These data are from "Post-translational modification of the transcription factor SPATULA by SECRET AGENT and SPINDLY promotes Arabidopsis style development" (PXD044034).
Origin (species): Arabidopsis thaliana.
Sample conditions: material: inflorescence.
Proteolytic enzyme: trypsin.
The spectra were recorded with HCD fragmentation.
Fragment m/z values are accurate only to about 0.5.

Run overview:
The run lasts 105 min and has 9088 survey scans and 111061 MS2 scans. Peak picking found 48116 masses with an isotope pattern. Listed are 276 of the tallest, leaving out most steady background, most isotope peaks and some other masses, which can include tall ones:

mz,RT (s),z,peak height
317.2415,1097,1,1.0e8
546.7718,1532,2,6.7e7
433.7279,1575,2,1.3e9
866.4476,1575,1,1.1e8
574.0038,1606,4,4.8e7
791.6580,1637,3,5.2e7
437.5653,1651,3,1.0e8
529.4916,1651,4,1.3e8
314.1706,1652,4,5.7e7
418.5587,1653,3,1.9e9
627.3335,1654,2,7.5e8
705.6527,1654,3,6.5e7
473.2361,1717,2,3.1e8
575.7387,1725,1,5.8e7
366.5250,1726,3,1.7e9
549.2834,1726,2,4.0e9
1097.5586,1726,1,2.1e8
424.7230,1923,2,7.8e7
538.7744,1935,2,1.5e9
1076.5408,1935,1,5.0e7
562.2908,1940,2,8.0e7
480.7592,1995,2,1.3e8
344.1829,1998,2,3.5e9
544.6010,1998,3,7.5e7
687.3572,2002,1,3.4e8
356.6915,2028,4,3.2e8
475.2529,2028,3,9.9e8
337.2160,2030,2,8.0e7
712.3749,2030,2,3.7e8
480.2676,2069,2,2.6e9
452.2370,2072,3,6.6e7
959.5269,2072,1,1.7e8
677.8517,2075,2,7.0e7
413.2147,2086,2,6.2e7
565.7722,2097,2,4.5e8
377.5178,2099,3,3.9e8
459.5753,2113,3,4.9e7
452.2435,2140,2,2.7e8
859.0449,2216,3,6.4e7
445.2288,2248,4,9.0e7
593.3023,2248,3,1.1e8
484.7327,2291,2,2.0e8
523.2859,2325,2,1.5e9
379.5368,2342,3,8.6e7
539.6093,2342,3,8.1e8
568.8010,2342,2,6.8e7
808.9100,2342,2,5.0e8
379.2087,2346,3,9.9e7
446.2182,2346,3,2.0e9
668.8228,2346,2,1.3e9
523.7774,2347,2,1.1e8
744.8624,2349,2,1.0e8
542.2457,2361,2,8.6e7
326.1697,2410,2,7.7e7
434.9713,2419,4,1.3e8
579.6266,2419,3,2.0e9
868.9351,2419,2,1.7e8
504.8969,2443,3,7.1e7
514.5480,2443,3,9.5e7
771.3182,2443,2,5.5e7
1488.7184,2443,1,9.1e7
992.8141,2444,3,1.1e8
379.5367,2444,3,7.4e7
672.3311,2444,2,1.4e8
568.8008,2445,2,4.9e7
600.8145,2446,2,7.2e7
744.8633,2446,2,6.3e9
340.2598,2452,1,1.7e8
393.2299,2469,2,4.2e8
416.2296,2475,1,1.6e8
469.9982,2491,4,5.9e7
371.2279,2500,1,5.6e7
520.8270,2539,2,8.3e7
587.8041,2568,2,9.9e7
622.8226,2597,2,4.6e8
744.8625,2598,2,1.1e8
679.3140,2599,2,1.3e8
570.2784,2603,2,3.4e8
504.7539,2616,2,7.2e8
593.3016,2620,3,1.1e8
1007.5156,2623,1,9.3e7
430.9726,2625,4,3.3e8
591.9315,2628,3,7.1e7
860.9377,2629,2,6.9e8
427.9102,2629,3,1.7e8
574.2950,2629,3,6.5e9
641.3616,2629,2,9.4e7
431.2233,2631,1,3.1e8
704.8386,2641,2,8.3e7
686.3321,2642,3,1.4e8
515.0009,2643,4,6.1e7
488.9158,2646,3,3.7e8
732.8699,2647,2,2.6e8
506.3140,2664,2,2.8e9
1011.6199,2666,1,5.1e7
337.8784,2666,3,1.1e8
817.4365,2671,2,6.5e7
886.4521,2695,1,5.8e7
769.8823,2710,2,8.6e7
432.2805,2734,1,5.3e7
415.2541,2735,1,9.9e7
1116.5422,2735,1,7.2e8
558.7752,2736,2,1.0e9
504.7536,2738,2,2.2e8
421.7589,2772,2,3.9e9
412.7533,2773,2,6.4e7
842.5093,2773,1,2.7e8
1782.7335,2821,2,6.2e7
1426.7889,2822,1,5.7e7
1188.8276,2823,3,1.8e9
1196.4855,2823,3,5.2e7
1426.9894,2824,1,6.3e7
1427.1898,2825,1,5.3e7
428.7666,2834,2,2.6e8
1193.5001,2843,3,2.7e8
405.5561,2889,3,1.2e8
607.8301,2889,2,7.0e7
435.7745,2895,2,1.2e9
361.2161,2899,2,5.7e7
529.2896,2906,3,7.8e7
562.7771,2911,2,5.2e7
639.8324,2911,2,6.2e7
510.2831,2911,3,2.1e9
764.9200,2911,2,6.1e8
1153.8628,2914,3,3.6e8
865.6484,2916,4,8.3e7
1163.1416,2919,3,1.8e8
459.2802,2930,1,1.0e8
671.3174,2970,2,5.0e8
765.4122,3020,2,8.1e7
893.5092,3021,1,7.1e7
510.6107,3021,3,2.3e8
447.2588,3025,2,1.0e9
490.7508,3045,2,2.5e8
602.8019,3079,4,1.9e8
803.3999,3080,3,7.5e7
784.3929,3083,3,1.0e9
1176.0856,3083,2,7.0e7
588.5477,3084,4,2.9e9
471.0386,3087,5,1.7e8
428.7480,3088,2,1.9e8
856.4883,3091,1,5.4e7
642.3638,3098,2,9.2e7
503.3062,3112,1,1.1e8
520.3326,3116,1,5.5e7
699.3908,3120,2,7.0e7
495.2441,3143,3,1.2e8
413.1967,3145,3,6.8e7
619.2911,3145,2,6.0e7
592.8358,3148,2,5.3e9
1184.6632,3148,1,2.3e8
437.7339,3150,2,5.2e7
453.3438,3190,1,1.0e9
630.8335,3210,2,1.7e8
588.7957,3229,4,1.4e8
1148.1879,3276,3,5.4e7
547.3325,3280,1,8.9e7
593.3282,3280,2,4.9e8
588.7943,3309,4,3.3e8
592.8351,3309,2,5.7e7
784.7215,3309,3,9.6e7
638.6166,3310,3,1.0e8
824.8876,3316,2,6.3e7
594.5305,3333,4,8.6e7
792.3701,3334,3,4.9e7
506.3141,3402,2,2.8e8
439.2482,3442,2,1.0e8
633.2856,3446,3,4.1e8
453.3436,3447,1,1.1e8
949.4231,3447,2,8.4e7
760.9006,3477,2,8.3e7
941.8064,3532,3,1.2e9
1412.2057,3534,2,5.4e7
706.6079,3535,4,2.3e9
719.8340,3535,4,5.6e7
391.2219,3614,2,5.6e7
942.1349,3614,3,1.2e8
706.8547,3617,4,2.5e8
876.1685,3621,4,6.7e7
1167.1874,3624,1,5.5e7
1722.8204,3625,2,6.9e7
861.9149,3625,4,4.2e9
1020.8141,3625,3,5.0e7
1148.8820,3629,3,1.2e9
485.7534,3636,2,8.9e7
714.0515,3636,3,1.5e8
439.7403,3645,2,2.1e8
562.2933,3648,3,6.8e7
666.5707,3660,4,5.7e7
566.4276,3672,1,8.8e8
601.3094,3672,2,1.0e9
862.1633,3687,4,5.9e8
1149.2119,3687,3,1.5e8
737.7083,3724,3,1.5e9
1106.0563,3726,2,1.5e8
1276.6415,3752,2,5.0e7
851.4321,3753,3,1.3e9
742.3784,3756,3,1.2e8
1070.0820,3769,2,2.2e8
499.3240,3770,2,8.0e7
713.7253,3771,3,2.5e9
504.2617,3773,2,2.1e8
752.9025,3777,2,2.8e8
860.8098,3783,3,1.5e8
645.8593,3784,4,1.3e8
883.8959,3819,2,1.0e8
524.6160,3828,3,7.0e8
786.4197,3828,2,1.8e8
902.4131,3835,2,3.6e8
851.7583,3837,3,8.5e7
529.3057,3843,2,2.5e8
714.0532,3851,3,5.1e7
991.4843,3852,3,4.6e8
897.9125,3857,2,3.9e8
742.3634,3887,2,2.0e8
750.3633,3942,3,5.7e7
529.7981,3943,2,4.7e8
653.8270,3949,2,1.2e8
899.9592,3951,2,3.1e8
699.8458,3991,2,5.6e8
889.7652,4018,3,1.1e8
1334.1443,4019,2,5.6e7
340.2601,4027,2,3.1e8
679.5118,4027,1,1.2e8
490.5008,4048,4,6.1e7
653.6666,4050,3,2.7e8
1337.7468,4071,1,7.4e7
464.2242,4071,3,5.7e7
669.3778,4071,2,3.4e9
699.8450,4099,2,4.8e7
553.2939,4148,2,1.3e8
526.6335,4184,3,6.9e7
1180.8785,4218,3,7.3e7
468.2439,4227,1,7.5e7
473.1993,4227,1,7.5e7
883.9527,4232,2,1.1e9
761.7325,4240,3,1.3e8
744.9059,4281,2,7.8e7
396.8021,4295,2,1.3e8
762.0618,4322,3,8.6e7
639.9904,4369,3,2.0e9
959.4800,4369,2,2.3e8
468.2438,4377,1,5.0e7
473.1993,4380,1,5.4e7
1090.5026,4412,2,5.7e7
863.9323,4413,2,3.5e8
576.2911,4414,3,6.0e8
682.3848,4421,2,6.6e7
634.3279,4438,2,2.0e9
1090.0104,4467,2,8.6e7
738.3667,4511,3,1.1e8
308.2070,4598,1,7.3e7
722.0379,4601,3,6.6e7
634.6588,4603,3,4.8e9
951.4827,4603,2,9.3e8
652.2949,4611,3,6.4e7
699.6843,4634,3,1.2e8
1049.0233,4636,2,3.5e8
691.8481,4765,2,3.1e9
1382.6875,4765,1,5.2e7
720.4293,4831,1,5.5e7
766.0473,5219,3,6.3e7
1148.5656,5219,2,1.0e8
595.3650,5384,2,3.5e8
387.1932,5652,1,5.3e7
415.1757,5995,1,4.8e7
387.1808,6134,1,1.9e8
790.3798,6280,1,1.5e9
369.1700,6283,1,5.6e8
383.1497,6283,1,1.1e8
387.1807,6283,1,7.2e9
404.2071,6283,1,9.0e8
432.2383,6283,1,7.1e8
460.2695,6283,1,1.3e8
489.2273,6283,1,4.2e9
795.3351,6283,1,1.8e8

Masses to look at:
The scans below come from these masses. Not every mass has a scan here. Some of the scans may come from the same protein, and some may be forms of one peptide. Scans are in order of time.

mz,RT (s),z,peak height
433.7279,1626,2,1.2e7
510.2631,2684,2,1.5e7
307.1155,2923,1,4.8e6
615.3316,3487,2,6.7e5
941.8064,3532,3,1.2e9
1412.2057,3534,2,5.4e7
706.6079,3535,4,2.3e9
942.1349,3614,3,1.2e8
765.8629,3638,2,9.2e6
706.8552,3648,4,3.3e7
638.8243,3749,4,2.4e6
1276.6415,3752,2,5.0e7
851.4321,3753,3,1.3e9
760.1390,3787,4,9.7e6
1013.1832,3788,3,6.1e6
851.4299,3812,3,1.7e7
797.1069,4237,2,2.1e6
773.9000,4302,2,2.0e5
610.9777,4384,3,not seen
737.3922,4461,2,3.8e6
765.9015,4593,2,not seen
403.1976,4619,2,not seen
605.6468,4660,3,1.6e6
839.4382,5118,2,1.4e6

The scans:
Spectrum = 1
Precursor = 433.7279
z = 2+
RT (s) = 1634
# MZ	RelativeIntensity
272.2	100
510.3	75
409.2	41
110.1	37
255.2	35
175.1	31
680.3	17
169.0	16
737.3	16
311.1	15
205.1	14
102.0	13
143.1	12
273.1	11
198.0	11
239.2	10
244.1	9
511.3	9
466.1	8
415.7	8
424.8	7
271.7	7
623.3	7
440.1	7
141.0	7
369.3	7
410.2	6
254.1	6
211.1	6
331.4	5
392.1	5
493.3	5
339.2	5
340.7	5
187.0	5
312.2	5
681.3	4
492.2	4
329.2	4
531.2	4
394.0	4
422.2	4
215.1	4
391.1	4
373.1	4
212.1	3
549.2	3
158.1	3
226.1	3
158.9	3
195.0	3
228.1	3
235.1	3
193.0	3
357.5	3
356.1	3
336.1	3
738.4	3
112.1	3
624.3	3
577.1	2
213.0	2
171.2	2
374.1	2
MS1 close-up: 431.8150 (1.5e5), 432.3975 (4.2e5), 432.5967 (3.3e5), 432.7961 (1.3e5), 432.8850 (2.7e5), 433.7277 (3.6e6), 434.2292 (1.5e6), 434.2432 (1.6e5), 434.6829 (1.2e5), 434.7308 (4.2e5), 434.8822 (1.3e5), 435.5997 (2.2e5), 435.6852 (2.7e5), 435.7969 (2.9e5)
Fragment annotation: y(1) 175.1, y(2) 272.2, y(3) 409.2, y(4) 510.3, y(5) 623.3, y(6) 680.3, y(7) 737.3, b(2) 187.0, b(3) 244.1, y(1)-17 158.1, y(2)-18 254.1, y(4)-17 493.3, b(2)-18 169.0, b(3)-18 226.1, b(4)-18 339.2, a(1) 102.0, immonium H 110.1, y(3) iso1 410.2, y(4) iso1 511.3, y(5) iso1 624.3, y(6) iso1 681.3, y(7) iso1 738.4
Suggested sequence: EGGLTHPR 0.99
Source protein: Transcription factor SPATULA (SPT, Q9FUA4)

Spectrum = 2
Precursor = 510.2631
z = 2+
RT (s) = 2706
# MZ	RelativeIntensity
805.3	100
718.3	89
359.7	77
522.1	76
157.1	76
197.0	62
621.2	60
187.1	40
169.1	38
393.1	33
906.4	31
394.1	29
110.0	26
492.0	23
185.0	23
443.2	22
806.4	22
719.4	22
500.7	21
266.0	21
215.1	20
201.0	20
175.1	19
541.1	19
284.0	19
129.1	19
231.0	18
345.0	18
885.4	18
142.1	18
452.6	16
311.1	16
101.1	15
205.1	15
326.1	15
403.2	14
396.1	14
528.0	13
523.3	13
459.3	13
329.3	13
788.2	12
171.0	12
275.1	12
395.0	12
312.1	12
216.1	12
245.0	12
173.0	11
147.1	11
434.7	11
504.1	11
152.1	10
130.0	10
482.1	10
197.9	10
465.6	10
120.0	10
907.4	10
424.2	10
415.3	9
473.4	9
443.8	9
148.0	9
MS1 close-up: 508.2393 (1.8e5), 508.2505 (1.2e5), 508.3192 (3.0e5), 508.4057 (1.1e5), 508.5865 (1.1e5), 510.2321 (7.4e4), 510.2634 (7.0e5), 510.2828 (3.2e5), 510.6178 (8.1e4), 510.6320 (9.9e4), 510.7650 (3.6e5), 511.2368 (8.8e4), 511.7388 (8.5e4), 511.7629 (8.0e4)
Fragment annotation: y(1) 175.1, y(3) 393.1, y(4) 522.1, y(5) 621.2, y(5)^2 311.1, y(6) 718.3, y(6)^2 359.7, y(7) 805.3, y(7)^2 403.2, y(8) 906.4, b(2) 215.1, y(1)-18 157.1, y(2)-17 245.0, b(2)-18 197.0, b(3)-18 284.0, a(2) 187.1, y(6) iso1 719.4, y(7) iso1 806.4, y(8) iso1 907.4
Suggested sequence: LTSPVEMSR 0.99
Source protein: Transcription factor SPATULA (SPT, Q9FUA4)

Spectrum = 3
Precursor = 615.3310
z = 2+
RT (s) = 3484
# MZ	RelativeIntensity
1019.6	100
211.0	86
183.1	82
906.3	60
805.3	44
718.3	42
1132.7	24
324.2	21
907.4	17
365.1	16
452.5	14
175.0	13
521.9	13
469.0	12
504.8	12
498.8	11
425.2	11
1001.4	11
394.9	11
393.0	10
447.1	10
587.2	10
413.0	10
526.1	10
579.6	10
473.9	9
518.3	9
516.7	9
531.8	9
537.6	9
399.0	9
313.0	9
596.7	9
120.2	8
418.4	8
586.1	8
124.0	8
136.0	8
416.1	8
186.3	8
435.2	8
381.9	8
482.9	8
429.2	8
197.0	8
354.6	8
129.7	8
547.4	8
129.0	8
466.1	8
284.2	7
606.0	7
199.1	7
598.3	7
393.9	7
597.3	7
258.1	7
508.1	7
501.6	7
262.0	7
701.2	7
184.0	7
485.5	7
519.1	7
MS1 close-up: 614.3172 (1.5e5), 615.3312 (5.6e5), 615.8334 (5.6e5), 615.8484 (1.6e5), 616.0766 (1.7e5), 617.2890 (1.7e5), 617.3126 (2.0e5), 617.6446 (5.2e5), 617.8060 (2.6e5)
Against scan 2, this peptide measures about 210.14 Da heavier. Recurring here: that scan's y(1), y(3), y(6), y(7) and y(8). Shifted by that mass: that scan's b(2) to 425.2 (b(4) here).
Fragment annotation: y(1) 175.0, y(2) 262.0, y(3) 393.0, y(6) 718.3, y(7) 805.3, y(8) 906.3, y(9) 1019.6, b(2) 211.0, b(3) 324.2, b(4) 425.2, y(6)-17 701.2, y(9)-18 1001.4, a(2) 183.1, y(8) iso1 907.4
Suggested sequence: PLLTSPVEMSR 0.99
Source protein: Transcription factor SPATULA (SPT, Q9FUA4)

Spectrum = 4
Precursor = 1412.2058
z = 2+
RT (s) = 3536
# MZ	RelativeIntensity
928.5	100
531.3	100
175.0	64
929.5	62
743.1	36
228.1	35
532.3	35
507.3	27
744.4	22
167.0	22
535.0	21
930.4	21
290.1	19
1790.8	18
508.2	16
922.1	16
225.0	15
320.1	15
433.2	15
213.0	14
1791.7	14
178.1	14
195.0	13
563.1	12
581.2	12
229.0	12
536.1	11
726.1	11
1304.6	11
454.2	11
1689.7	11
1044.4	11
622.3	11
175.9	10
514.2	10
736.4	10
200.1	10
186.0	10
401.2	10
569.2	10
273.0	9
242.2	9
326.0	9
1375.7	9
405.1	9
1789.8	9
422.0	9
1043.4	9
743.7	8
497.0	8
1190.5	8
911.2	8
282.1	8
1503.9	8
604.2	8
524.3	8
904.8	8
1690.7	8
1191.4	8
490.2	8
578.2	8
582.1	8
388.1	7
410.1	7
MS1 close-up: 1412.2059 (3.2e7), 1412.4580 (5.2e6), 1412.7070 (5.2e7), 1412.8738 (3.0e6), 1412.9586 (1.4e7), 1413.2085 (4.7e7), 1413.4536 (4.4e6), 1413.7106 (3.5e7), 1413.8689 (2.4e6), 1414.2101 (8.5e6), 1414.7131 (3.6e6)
Fragment annotation: y(1) 175.0, y(2) 290.1, y(4) 531.3, y(8) 928.5, y(9) 1043.4, y(10) 1190.5, y(16) 1789.8, y(19)^2 1044.4, b(2) 228.1, b(6) 622.3, b(7) 736.4, y(2)-17 273.0, y(3)-17 401.2, y(4)-17 514.2, b(6)-18 604.2, b(13)-17 1304.6, a(2) 200.1, a(5) 507.3, y(13)-18^2 or y(6) 743.1, y(4) iso1 532.3, y(8) iso1 929.5, y(10) iso1 1191.4
Suggested sequence: LNIGHSNANITGEQALFDGQPDLKDR 0.90
Source protein: Transcription factor SPATULA (SPT, Q9FUA4)

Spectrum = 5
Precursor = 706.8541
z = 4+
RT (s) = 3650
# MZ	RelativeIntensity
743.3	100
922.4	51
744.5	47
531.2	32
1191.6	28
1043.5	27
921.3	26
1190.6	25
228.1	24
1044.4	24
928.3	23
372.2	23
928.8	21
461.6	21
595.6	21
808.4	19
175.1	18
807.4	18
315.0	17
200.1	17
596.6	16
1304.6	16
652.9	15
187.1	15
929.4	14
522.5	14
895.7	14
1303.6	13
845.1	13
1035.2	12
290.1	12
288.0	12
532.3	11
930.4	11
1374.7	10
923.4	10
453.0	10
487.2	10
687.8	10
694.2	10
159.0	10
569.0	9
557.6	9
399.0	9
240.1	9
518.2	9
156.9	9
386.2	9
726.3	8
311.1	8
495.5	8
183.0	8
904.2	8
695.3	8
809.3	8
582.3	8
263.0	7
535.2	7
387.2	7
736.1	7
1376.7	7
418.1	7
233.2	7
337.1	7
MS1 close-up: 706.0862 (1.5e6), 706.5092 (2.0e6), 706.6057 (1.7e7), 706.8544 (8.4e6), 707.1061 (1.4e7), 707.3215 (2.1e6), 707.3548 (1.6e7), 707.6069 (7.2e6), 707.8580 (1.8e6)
Fragment annotation: y(1) 175.1, y(2) 290.1, y(3) 418.1, y(4) 531.2, y(6) 743.3, y(6)^2 372.2, y(8) 928.3, y(9) 1043.5, y(10) 1190.6, y(11) 1303.6, y(12) 1374.7, y(12)^2 687.8, y(15)^2 845.1, y(16)^2 895.7, b(2) 228.1, b(5) 535.2, b(9) 922.4, a(2) 200.1, b(5)-17 or b(10)^2 518.2, y(6)-17 or b(14)^2 726.3, b(8) or y(14)-18^2 807.4, y(4) iso1 532.3, y(6) iso1 744.5, b(9) iso1 923.4
Suggested sequence: LNIGHSNAN[Deamidated]ITGEQALFDGQPDLKDR 0.40; LNIGHSN[Deamidated]ANITGEQALFDGQPDLKDR 0.30; LNIGHSNANITGEQALFDGQPDLKDR as its M+1 isotope 0.20
Source protein: Transcription factor SPATULA (SPT, Q9FUA4)

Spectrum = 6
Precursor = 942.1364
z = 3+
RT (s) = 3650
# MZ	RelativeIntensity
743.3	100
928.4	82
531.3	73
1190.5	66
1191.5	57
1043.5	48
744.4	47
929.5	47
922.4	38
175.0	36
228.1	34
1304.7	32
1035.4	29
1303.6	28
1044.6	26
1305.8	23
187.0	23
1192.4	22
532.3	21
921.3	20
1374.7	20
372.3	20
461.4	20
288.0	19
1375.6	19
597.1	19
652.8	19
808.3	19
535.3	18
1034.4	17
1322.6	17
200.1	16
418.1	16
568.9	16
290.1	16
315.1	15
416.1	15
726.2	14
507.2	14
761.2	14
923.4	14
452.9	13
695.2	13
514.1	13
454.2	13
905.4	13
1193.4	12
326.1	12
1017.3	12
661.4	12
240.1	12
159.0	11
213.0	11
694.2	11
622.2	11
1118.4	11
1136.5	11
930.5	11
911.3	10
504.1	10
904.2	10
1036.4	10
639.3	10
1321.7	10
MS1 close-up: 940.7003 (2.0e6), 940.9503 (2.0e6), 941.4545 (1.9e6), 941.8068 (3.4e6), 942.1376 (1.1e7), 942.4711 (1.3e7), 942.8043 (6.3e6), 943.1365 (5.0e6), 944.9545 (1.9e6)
Relative to scan 4, this peptide measures about 0.99 Da heavier. Shared peaks include that scan's b(2), b(6), y(1), y(2), y(4), y(8), y(9) and y(10).
Fragment annotation: y(1) 175.0, y(2) 290.1, y(3) 418.1, y(4) 531.3, y(6) 743.3, y(6)^2 372.3, y(8) 928.4, y(9) 1043.5, y(10) 1190.5, y(11) 1303.6, y(12) 1374.7, b(2) 228.1, b(5) 535.3, b(6) 622.2, b(8) 808.3, b(9) 922.4, b(10) 1035.4, b(11)^2 568.9, b(13) 1322.6, b(15)^2 761.2, b(9)-17 905.4, b(11)-18 1118.4, a(2) 200.1, b(13)-18^2 or y(11)^2 652.8, b(14)^2 or y(6)-17 726.2, b(11) or y(21)-18^2 1136.5, y(4) iso1 532.3, y(6) iso1 744.4, b(9) iso1 923.4, y(8) iso1 929.5, b(10) iso1 1036.4, y(10) iso1 1191.5, y(12) iso1 1375.6
Suggested sequence: LNIGHSN[Deamidated]ANITGEQALFDGQPDLKDR 0.70; LNIGHSNAN[Deamidated]ITGEQALFDGQPDLKDR 0.25
Source protein: Transcription factor SPATULA (SPT, Q9FUA4)

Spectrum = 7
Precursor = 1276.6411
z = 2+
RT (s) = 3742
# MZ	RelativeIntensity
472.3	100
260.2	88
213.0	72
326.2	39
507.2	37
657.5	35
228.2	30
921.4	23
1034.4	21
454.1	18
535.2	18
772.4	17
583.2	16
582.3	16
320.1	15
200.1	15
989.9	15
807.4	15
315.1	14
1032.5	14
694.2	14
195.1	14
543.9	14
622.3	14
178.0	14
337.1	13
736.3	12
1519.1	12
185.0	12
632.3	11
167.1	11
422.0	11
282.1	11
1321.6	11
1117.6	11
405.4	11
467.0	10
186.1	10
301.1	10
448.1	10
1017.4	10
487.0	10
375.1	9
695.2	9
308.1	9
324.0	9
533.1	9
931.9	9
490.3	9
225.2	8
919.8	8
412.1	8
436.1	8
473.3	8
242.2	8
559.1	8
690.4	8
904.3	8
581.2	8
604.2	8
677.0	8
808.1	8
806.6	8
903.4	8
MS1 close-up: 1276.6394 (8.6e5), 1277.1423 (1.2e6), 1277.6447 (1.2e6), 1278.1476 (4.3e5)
Compared with scan 4, this peptide measures about 271.13 Da lighter. The peaks in common include that scan's b(2), b(6) and b(7). Moved by the same mass: that scan's y(4) to 260.2 (y(2) here), y(8) to 657.5 (y(6) here), y(9) to 772.4 (y(7) here).
Fragment annotation: y(2) 260.2, y(3) 375.1, y(4) 472.3, y(6) 657.5, y(7) 772.4, y(9) 1032.5, b(2) 228.2, b(5) 535.2, b(6) 622.3, b(7) 736.3, b(8) 807.4, b(9) 921.4, b(10) 1034.4, b(13) 1321.6, y(2)-18 242.2, y(5)-18 582.3, y(5)-17 583.2, b(6)-18 604.2, b(9)-18 903.4, b(9)-17 904.3, b(11)-18 1117.6, a(2) 200.1, a(5) 507.2, y(4) iso1 473.3
Suggested sequence: LNIGHSNANITGEQALFDGQPDLK 0.99
Source protein: Transcription factor SPATULA (SPT, Q9FUA4)

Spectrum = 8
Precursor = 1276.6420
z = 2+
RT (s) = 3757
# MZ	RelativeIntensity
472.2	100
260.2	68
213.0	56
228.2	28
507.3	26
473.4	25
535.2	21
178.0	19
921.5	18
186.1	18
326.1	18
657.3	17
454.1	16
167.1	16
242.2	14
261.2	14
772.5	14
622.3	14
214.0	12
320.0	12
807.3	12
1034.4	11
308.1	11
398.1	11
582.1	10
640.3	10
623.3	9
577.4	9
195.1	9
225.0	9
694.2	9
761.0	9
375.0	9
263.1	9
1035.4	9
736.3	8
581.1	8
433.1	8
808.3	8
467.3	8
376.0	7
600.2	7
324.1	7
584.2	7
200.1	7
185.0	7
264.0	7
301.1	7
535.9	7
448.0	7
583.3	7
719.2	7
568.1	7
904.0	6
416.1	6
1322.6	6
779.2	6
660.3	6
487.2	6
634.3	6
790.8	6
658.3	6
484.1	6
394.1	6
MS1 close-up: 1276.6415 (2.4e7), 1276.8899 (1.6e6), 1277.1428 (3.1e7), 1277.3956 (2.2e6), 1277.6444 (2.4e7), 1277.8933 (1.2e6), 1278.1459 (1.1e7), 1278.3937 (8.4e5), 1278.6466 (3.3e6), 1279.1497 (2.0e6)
The same precursor as scan 7 and at about the same time. Shared peaks include that scan's b(8), b(9), b(10), y(2), y(3), y(4), y(6) and y(7).
Fragment annotation: y(2) 260.2, y(3) 375.0, y(4) 472.2, y(5) 600.2, y(6) 657.3, y(7) 772.5, b(2) 228.2, b(4) 398.1, b(5) 535.2, b(6) 622.3, b(7) 736.3, b(8) 807.3, b(9) 921.5, b(10) 1034.4, b(15)^2 761.0, y(2)-18 242.2, y(6)-17 640.3, b(3)-17 324.1, b(7)-17 719.2, a(2) 200.1, a(5) 507.3, a(8) 779.2, y(4) iso1 473.4, y(6) iso1 658.3, b(10) iso1 1035.4
Suggested sequence: LNIGHSNANITGEQALFDGQPDLK 0.99
Source protein: Transcription factor SPATULA (SPT, Q9FUA4)

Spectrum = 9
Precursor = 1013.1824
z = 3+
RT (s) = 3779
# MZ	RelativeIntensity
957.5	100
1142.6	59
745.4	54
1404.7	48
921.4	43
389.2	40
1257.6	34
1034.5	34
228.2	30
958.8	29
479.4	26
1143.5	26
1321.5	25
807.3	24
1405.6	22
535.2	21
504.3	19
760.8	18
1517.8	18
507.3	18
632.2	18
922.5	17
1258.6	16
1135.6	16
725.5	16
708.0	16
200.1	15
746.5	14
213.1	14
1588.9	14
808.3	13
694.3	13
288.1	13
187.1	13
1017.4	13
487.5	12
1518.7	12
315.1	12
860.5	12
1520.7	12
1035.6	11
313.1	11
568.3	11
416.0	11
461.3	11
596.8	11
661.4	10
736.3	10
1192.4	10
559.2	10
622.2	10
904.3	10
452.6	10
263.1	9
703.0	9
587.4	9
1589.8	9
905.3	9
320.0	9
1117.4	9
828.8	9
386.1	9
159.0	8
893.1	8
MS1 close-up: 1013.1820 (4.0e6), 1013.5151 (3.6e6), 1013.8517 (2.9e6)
Relative to scan 4, this peptide measures about 214.13 Da heavier. The peaks in common include that scan's b(2), b(6) and b(7). Shifted by that mass: scan 4's y(1) to 389.2 (y(3) here), y(2) to 504.3 (y(4) here), y(4) to 745.4 (y(6) here), y(8) to 1142.6 (y(10) here), y(9) to 1257.6 (y(11) here).
Fragment annotation: y(3) 389.2, y(4) 504.3, y(5) 632.2, y(6) 745.4, y(7) 860.5, y(8) 957.5, y(8)^2 479.4, y(10) 1142.6, y(11) 1257.6, y(12) 1404.7, y(12)^2 703.0, y(13) 1517.8, y(14) 1588.9, b(2) 228.2, b(5) 535.2, b(6) 622.2, b(7) 736.3, b(8) 807.3, b(9) 921.4, b(9)^2 461.3, b(10) 1034.5, b(11) 1135.6, b(11)^2 568.3, b(12)^2 596.8, b(13) 1321.5, b(13)^2 661.4, b(14)^2 725.5, b(15) 1520.7, b(15)^2 760.8, b(9)-17 904.3, b(10)-17 1017.4, a(2) 200.1, a(3) 313.1, y(6) iso1 746.5, b(8) iso1 808.3, b(9) iso1 922.5, b(10) iso1 1035.6, y(10) iso1 1143.5, y(11) iso1 1258.6, y(13) iso1 1518.7, y(14) iso1 1589.8
Suggested sequence: LNIGHSNANITGEQALFDGQPDLKDRIT 0.99
Source protein: Transcription factor SPATULA (SPT, Q9FUA4)

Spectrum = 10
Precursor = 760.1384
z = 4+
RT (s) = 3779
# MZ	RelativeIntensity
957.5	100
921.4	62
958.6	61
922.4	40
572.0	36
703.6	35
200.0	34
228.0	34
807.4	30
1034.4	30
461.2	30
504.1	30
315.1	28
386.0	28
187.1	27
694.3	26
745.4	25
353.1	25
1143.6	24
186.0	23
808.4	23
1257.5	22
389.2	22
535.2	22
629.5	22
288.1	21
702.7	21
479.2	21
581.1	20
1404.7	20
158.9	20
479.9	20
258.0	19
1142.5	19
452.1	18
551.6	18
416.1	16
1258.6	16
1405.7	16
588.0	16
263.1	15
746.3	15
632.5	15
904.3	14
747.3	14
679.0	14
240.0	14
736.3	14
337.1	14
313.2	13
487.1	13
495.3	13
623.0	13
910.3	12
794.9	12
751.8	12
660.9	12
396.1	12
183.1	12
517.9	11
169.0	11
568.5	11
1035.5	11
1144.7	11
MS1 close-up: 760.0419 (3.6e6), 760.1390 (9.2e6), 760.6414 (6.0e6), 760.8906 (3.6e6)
The same neutral mass as scan 9, in a different charge state and at about the same time. Recurring here: that scan's y(3), y(4), y(6), y(8), y(8)^2, y(10), y(11) and y(12).
Fragment annotation: y(3) 389.2, y(4) 504.1, y(6) 745.4, y(8) 957.5, y(8)^2 479.2, y(10) 1142.5, y(10)^2 572.0, y(11) 1257.5, y(12) 1404.7, y(14)^2 794.9, b(2) 228.0, b(5) 535.2, b(7) 736.3, b(8) 807.4, b(9) 921.4, b(9)^2 461.2, b(10) 1034.4, b(10)^2 517.9, b(15)-18^2 751.8, a(2) 200.0, a(3) 313.2, y(6) iso1 746.3, b(9) iso1 922.4, y(8) iso1 958.6, b(10) iso1 1035.5, y(11) iso1 1258.6
Suggested sequence: LNIGHSNANITGEQALFDGQPDLKDRIT 0.99
Source protein: Transcription factor SPATULA (SPT, Q9FUA4)

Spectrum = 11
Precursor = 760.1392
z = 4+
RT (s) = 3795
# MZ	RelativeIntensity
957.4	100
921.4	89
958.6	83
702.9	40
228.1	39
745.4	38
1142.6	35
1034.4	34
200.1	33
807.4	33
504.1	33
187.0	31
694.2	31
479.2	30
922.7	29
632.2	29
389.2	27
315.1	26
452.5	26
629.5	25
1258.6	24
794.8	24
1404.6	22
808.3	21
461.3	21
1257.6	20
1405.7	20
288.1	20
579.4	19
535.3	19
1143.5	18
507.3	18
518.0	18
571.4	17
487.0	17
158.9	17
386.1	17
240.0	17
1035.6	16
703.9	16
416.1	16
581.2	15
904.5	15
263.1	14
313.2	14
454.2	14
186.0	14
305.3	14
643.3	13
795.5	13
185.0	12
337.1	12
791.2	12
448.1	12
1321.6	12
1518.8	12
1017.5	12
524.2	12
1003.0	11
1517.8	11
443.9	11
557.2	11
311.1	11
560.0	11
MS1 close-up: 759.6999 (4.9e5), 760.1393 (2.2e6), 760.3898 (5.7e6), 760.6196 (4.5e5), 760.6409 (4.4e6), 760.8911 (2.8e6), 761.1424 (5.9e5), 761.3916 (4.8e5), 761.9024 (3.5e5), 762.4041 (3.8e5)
The same neutral mass as scan 9, at another charge and at about the same time. Recurring here: that scan's y(6), y(8), y(8)^2, y(10), y(11), y(12), y(12)^2 and y(13).
Fragment annotation: y(3) 389.2, y(4) 504.1, y(6) 745.4, y(8) 957.4, y(8)^2 479.2, y(10) 1142.6, y(11) 1257.6, y(12) 1404.6, y(12)^2 702.9, y(13) 1517.8, y(14)^2 794.8, b(2) 228.1, b(5) 535.3, b(8) 807.4, b(9) 921.4, b(9)^2 461.3, b(10) 1034.4, b(13) 1321.6, b(10)-17 1017.5, b(24)-18^2 1258.6, a(2) 200.1, a(3) 313.2, a(5) 507.3, b(8) iso1 808.3, y(10) iso1 1143.5, y(13) iso1 1518.8
Suggested sequence: LNIGHSNANITGEQALFDGQPDLKDRIT 0.99
Source protein: Transcription factor SPATULA (SPT, Q9FUA4)

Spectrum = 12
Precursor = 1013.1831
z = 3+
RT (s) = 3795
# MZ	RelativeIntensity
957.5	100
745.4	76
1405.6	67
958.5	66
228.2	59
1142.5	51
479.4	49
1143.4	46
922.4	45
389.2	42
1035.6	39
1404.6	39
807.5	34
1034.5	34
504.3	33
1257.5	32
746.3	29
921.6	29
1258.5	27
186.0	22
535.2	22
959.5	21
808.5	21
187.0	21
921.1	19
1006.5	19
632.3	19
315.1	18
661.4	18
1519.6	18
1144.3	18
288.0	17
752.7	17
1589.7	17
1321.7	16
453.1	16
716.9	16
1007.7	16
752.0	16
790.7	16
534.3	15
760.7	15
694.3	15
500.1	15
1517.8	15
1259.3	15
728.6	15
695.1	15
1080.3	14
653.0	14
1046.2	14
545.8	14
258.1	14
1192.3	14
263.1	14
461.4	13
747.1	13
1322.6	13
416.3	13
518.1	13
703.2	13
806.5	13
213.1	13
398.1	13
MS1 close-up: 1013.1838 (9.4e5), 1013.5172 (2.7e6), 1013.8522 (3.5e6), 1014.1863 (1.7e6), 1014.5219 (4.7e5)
The same neutral mass as scan 11, at another charge and at about the same time. Recurring here: that scan's y(4), y(6), y(8), y(8)^2, y(10), y(11), y(12) and y(13).
Fragment annotation: y(3) 389.2, y(4) 504.3, y(5) 632.3, y(6) 745.4, y(8) 957.5, y(8)^2 479.4, y(10) 1142.5, y(11) 1257.5, y(12) 1404.6, y(13) 1517.8, y(26)^2 1405.6, b(2) 228.2, b(4) 398.1, b(5) 535.2, b(8) 807.5, b(9)^2 461.4, b(10) 1034.5, b(13) 1321.7, b(13)^2 661.4, b(15)^2 760.7, b(15)-18^2 752.0, a(10) 1006.5, b(10)^2 or b(5)-17 518.1, y(6) iso1 746.3, b(8) iso1 808.5, y(8) iso1 958.5, y(10) iso1 1143.4, y(11) iso1 1258.5, b(13) iso1 1322.6
Suggested sequence: LNIGHSNANITGEQALFDGQPDLKDRIT 0.99
Source protein: Transcription factor SPATULA (SPT, Q9FUA4)

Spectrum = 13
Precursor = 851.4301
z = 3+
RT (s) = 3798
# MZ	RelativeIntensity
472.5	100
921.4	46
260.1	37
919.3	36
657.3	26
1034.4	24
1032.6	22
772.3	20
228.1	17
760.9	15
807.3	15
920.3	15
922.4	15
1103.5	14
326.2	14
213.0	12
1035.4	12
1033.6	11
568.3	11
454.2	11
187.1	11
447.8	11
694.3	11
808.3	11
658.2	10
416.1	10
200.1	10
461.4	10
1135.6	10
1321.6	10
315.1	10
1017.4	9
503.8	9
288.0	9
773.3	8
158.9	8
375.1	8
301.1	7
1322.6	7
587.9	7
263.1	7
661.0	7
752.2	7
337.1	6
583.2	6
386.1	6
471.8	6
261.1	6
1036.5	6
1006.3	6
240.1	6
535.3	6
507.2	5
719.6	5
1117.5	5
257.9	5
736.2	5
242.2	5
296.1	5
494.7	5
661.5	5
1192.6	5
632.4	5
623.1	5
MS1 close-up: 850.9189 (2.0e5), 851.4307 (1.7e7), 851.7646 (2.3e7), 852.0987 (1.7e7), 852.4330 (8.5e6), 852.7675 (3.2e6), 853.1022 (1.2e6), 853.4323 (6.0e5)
The same neutral mass as scan 7, in a different charge state. Recurring here: scan 7's b(9), b(10), b(13), y(2), y(3), y(6), y(7) and y(9).
Fragment annotation: y(2) 260.1, y(3) 375.1, y(6) 657.3, y(7) 772.3, y(8) 919.3, y(9) 1032.6, y(10) 1103.5, b(2) 228.1, b(5) 535.3, b(7) 736.2, b(8) 807.3, b(9) 921.4, b(9)^2 461.4, b(10) 1034.4, b(11) 1135.6, b(11)^2 568.3, b(12) 1192.6, b(13) 1321.6, b(13)^2 661.5, b(15)^2 760.9, y(2)-18 242.2, y(4)-18 454.2, y(5)-17 583.2, b(10)-17 1017.4, b(11)-18 1117.5, b(12)-18^2 587.9, a(2) 200.1, y(6) iso1 658.2, y(7) iso1 773.3, y(8) iso1 920.3, b(9) iso1 922.4, y(9) iso1 1033.6, b(10) iso1 1035.4, b(13) iso1 1322.6
Suggested sequence: LNIGHSNANITGEQALFDGQPDLK 0.99
Source protein: Transcription factor SPATULA (SPT, Q9FUA4)

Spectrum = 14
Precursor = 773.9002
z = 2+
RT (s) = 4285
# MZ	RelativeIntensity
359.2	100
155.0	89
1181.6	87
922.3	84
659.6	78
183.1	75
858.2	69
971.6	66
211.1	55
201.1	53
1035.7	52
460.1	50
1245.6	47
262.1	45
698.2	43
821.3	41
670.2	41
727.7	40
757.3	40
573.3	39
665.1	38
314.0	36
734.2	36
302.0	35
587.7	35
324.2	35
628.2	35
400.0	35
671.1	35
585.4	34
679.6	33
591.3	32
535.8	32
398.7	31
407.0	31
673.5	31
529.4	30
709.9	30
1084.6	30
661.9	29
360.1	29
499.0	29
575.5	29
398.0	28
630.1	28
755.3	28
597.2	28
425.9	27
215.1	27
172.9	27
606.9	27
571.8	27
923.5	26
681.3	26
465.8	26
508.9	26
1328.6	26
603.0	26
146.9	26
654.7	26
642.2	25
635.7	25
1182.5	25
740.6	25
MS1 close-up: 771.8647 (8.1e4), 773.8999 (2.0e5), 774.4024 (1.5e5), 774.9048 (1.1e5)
Fragment annotation: y(2) 262.1, y(6) 734.2, y(7) 821.3, y(8) 922.3, y(11) 1245.6, b(2) 155.0, b(3) 302.0, a(6) 597.2, y(8) iso1 923.5
Suggested sequence: GPFPLLTSPVEM[Oxidation]SR 0.90
Source protein: Transcription factor SPATULA (SPT, Q9FUA4)

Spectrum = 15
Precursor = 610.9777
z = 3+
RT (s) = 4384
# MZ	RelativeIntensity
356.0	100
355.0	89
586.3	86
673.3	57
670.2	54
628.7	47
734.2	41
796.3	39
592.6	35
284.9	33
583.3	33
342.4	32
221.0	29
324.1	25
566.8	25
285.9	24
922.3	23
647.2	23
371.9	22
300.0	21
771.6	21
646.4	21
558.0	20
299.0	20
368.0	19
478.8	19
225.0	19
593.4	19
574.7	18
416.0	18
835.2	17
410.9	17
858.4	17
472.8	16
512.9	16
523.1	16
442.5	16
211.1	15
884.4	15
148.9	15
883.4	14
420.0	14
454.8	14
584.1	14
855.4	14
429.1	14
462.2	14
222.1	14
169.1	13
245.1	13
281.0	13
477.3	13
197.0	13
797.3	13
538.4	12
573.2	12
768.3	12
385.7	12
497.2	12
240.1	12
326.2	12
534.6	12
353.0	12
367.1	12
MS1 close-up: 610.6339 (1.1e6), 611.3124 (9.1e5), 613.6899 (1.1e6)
Against scan 14, this peptide measures about 284.13 Da heavier. Recurring here: that scan's y(6) and y(8). Moved by the same mass: that scan's b(3) to 586.3 (b(5) here).
Fragment annotation: y(6) 734.2, y(8) 922.3, y(10)^2 574.7, b(2) 284.9, b(5) 586.3, b(6)^2 342.4, b(7) 796.3, b(12)^2 647.2, y(2)-17 245.1, b(3)-18 324.1, b(7) iso1 797.3
Suggested sequence: HFGPFPLLTSPVEM[Oxidation]SR 0.98
Source protein: Transcription factor SPATULA (SPT, Q9FUA4)

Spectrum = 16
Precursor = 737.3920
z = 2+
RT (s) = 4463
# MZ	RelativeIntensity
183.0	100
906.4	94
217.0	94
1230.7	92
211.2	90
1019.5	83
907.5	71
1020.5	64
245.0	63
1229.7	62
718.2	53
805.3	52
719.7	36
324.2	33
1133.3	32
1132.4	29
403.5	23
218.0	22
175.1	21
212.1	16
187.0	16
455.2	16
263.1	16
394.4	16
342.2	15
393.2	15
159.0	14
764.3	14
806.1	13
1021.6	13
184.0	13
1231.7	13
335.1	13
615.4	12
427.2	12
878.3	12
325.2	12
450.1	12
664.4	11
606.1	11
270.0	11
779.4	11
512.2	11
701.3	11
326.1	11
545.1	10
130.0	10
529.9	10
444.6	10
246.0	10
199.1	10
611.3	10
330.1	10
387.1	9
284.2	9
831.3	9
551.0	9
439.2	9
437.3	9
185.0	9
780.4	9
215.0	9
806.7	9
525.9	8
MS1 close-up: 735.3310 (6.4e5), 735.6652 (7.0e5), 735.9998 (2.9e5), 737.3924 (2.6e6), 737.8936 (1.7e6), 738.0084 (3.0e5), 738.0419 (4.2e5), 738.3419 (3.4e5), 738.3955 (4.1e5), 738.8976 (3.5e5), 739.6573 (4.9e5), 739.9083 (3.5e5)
Compared with scan 3, the neutral mass is about 244.12 Da heavier. The peaks in common include that scan's y(1), y(3), y(6), y(7), y(8) and y(9). Shifted by that mass: scan 3's b(2) to 455.2 (b(4) here).
Fragment annotation: y(1) 175.1, y(3) 393.2, y(6) 718.2, y(7) 805.3, y(8) 906.4, y(9) 1019.5, y(11) 1229.7, y(11)^2 615.4, b(2) 245.0, b(3) 342.2, b(4) 455.2, b(3)-18 324.2, b(4)-18 437.3, a(2) 217.0, a(4) 427.2, y(9) iso1 1020.5
Suggested sequence: PFPLLTSPVEMSR 0.99
Source protein: Transcription factor SPATULA (SPT, Q9FUA4)

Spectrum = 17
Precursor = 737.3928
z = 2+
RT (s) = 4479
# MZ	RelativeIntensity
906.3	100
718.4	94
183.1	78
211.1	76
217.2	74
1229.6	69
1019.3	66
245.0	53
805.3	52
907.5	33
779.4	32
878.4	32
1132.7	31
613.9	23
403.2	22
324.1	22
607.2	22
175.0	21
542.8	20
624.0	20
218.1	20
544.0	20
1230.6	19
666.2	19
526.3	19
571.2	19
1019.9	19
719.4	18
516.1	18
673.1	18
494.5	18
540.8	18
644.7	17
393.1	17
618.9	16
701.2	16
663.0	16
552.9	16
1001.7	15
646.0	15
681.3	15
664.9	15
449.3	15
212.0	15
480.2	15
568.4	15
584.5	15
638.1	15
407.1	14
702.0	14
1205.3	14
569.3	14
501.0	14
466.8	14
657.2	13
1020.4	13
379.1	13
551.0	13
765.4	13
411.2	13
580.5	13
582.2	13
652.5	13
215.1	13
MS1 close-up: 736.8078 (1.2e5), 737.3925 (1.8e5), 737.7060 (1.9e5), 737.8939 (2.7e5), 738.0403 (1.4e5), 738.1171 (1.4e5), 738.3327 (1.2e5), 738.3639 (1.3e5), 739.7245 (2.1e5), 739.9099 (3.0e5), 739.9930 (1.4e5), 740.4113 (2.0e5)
Same precursor as scan 16 and at about the same time. Recurring here: scan 16's b(2), y(1), y(3), y(6), y(7), y(8), y(9) and y(11).
Fragment annotation: y(1) 175.0, y(3) 393.1, y(6) 718.4, y(7) 805.3, y(7)^2 403.2, y(8) 906.3, y(9) 1019.3, y(10) 1132.7, y(11) 1229.6, b(2) 245.0, b(5) 568.4, y(6)-17 701.2, b(3)-18 324.1, a(2) 217.2, y(6) iso1 719.4, y(8) iso1 907.5, y(11) iso1 1230.6
Suggested sequence: PFPLLTSPVEMSR 0.99
Source protein: Transcription factor SPATULA (SPT, Q9FUA4)

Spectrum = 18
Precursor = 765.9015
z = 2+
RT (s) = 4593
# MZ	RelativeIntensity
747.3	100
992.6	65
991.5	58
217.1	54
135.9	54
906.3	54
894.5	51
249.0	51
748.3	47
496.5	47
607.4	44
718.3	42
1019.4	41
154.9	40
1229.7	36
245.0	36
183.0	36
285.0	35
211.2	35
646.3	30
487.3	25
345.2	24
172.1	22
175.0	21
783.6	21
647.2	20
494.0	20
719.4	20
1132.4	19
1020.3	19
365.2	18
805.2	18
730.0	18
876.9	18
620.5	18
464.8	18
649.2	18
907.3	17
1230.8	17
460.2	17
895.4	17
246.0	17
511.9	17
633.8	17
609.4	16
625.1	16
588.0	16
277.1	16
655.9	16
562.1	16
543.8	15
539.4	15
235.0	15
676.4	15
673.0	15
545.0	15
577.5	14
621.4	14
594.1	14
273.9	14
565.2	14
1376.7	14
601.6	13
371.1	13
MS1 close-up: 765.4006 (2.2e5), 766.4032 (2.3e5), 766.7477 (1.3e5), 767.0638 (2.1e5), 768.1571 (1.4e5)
Against scan 14, this peptide measures about 16.00 Da lighter. The peaks in common include that scan's b(2). Moved by the same mass: scan 14's y(6) to 718.3, y(7) to 805.2, y(8) to 906.3, y(11) to 1229.7.
Fragment annotation: y(1) 175.0, y(6) 718.3, y(7) 805.2, y(8) 906.3, y(9) 1019.4, y(10) 1132.4, y(11) 1229.7, y(12) 1376.7, b(2) 154.9, b(10)-18 991.5, a(3) 273.9, a(4) 371.1, y(6) iso1 719.4, y(8) iso1 907.3, y(9) iso1 1020.3, y(11) iso1 1230.8
Suggested sequence: GPFPLLTSPVEMSR 0.99
Source protein: Transcription factor SPATULA (SPT, Q9FUA4)

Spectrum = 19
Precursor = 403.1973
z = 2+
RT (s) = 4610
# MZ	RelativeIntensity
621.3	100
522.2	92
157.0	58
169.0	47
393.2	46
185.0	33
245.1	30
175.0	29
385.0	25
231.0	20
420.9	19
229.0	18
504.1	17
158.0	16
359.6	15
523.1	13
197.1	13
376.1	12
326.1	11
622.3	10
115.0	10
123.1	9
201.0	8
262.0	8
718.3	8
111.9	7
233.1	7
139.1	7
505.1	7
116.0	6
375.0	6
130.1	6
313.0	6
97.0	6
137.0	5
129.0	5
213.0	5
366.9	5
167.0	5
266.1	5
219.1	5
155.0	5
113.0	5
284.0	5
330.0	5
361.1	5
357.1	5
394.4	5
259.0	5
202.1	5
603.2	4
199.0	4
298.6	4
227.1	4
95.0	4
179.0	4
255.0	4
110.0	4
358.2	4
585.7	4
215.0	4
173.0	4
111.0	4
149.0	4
Relative to scan 2, this peptide measures about 214.13 Da lighter. Shared peaks include scan 2's y(1), y(3), y(4), y(5), y(6) and y(6)^2.
Fragment annotation: y(1) 175.0, y(3) 393.2, y(4) 522.2, y(5) 621.3, y(6) 718.3, y(6)^2 359.6, b(2) 185.0, y(2)-17 245.1, y(3)-17 376.1, y(4)-18 504.1, b(2)-18 167.0, b(3)-18 266.1, a(2) 157.0, y(2) or y(4)^2 262.0, y(4) iso1 523.1, y(5) iso1 622.3
Suggested sequence: SPVEMSR 0.99
Source protein: Transcription factor SPATULA (SPT, Q9FUA4)

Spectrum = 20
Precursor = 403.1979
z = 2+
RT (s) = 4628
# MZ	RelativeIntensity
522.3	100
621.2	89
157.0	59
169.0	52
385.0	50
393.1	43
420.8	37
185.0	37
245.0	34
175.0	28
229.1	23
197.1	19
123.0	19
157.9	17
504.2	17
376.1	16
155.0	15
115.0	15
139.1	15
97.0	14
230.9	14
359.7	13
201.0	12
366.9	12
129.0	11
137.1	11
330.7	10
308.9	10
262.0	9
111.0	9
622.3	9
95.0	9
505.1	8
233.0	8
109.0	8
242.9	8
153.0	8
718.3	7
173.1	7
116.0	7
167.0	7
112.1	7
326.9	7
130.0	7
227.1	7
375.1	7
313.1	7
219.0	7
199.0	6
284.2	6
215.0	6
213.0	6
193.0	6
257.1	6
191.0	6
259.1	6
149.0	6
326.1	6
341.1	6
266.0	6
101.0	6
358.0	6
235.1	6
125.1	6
Same precursor as scan 19 and at about the same time. Recurring here: scan 19's b(2), y(1), y(3), y(4), y(5), y(6) and y(6)^2.
Fragment annotation: y(1) 175.0, y(2) 262.0, y(3) 393.1, y(4) 522.3, y(5) 621.2, y(6) 718.3, y(6)^2 359.7, b(2) 185.0, b(3) 284.2, y(2)-17 245.0, y(3)-18 375.1, y(3)-17 376.1, b(2)-18 167.0, b(3)-18 266.0, a(2) 157.0, y(5) iso1 622.3
Suggested sequence: SPVEMSR 0.99
Source protein: Transcription factor SPATULA (SPT, Q9FUA4)

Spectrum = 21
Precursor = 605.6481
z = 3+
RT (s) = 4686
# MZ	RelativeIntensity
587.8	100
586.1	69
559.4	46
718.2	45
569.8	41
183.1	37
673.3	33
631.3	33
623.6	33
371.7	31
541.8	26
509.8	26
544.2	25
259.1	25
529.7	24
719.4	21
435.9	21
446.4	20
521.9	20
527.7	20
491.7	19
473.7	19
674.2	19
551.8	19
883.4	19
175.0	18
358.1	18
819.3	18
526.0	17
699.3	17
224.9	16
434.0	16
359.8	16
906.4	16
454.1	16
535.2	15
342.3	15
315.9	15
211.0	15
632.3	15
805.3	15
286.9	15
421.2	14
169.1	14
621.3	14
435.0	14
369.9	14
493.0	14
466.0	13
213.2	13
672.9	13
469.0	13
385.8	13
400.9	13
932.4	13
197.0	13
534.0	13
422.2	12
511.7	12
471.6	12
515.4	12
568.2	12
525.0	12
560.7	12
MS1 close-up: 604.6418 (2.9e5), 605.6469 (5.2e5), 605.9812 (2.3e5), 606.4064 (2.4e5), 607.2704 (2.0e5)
Relative to scan 15, the neutral mass is about 15.99 Da lighter. Recurring here: scan 15's b(5). Moved by the same mass: scan 15's y(6) to 718.2, y(8) to 906.4.
Fragment annotation: y(1) 175.0, y(4) 521.9, y(5) 621.3, y(6) 718.2, y(6)^2 359.8, y(7) 805.3, y(8) 906.4, b(5) 586.1, b(5)-18 568.2, b(6)^2 or b(3) 342.3, y(6) iso1 719.4
Suggested sequence: HFGPFPLLTSPVEMSR 0.99
Source protein: Transcription factor SPATULA (SPT, Q9FUA4)

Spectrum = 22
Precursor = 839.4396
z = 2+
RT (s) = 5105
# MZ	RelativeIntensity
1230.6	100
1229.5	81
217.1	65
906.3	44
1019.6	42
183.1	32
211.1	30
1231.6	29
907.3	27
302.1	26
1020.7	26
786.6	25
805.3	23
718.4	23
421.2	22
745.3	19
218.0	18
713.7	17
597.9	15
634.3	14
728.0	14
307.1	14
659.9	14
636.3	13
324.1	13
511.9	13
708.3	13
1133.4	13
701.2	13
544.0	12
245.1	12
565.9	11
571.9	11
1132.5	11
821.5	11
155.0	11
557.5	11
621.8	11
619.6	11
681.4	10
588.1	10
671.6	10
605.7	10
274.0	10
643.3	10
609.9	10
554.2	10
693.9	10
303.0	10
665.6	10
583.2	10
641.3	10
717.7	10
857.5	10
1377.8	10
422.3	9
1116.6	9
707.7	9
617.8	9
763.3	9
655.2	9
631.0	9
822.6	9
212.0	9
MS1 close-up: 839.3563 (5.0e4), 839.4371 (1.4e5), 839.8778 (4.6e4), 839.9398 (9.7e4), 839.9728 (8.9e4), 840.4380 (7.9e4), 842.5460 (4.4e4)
Compared with scan 21, this peptide measures about 137.06 Da lighter. The peaks in common include that scan's y(6), y(7) and y(8).
Fragment annotation: y(6) 718.4, y(7) 805.3, y(8) 906.3, y(9) 1019.6, y(10) 1132.5, y(11) 1229.5, b(3) 302.1, y(2)-17 245.1, y(6)-17 701.2, b(6)-18 641.3, a(3) 274.0, a(4) 421.2, y(8) iso1 907.3, y(9) iso1 1020.7
Suggested sequence: FGPFPLLTSPVEMSR 0.99
Source protein: Transcription factor SPATULA (SPT, Q9FUA4)

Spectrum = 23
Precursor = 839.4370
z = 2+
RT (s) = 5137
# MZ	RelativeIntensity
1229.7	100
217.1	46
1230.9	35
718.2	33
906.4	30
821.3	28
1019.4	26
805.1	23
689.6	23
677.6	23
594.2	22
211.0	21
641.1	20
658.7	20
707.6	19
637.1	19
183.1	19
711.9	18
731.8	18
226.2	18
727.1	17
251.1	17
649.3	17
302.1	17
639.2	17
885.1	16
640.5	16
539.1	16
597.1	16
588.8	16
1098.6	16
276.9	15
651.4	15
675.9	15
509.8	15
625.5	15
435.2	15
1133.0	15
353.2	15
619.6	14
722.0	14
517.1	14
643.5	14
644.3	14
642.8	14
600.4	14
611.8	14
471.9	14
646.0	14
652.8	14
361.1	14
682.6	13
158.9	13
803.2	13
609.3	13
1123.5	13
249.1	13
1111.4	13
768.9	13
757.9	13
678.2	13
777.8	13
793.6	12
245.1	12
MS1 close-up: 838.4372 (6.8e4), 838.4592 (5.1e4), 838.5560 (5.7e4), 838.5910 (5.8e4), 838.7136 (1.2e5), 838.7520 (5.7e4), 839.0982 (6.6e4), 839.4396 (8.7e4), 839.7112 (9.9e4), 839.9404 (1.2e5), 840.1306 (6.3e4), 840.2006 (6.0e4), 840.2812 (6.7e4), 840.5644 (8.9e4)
Same precursor as scan 22. Shared peaks include that scan's b(3), y(6), y(7), y(8), y(9) and y(11).
Fragment annotation: y(6) 718.2, y(7) 805.1, y(8) 906.4, y(9) 1019.4, y(11) 1229.7, b(3) 302.1, y(2)-17 245.1, b(6)-18 641.1
Suggested sequence: FGPFPLLTSPVEMSR 0.99
Source protein: Transcription factor SPATULA (SPT, Q9FUA4)

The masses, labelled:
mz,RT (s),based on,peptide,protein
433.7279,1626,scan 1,EGGLTHPR,SPT
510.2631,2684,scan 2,LTSPVEMSR,SPT
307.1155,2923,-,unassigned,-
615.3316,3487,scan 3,PLLTSPVEMSR,SPT
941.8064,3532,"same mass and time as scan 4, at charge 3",LNIGHSNANITGEQALFDGQPDLKDR,SPT
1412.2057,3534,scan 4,LNIGHSNANITGEQALFDGQPDLKDR,SPT
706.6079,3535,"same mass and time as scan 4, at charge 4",LNIGHSNANITGEQALFDGQPDLKDR,SPT
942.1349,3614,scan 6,LNIGHSN[Deamidated]ANITGEQALFDGQPDLKDR (site uncertain),SPT
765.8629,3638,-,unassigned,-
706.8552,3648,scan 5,LNIGHSNAN[Deamidated]ITGEQALFDGQPDLKDR (modification uncertain),SPT
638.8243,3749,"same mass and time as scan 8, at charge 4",LNIGHSNANITGEQALFDGQPDLK,SPT
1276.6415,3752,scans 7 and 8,LNIGHSNANITGEQALFDGQPDLK,SPT
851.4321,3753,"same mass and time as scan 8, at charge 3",LNIGHSNANITGEQALFDGQPDLK,SPT
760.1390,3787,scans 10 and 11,LNIGHSNANITGEQALFDGQPDLKDRIT,SPT
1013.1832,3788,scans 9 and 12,LNIGHSNANITGEQALFDGQPDLKDRIT,SPT
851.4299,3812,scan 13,LNIGHSNANITGEQALFDGQPDLK,SPT
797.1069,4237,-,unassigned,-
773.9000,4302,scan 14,GPFPLLTSPVEM[Oxidation]SR,SPT
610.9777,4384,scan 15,HFGPFPLLTSPVEM[Oxidation]SR,SPT
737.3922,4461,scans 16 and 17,PFPLLTSPVEMSR,SPT
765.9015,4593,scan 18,GPFPLLTSPVEMSR,SPT
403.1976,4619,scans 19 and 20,SPVEMSR,SPT
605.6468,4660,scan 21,HFGPFPLLTSPVEMSR,SPT
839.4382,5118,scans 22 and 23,FGPFPLLTSPVEMSR,SPT

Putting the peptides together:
- Scans 1, 2, 3, 4, 5, 6, 7, 8, 9, 10, 11, 12, 13, 14, 15, 16, 17, 18, 19, 20, 21, 22 and 23: 11 peptides of Transcription factor SPATULA (SPT, Q9FUA4). These scans cover residues 322-373 of its 373 residues.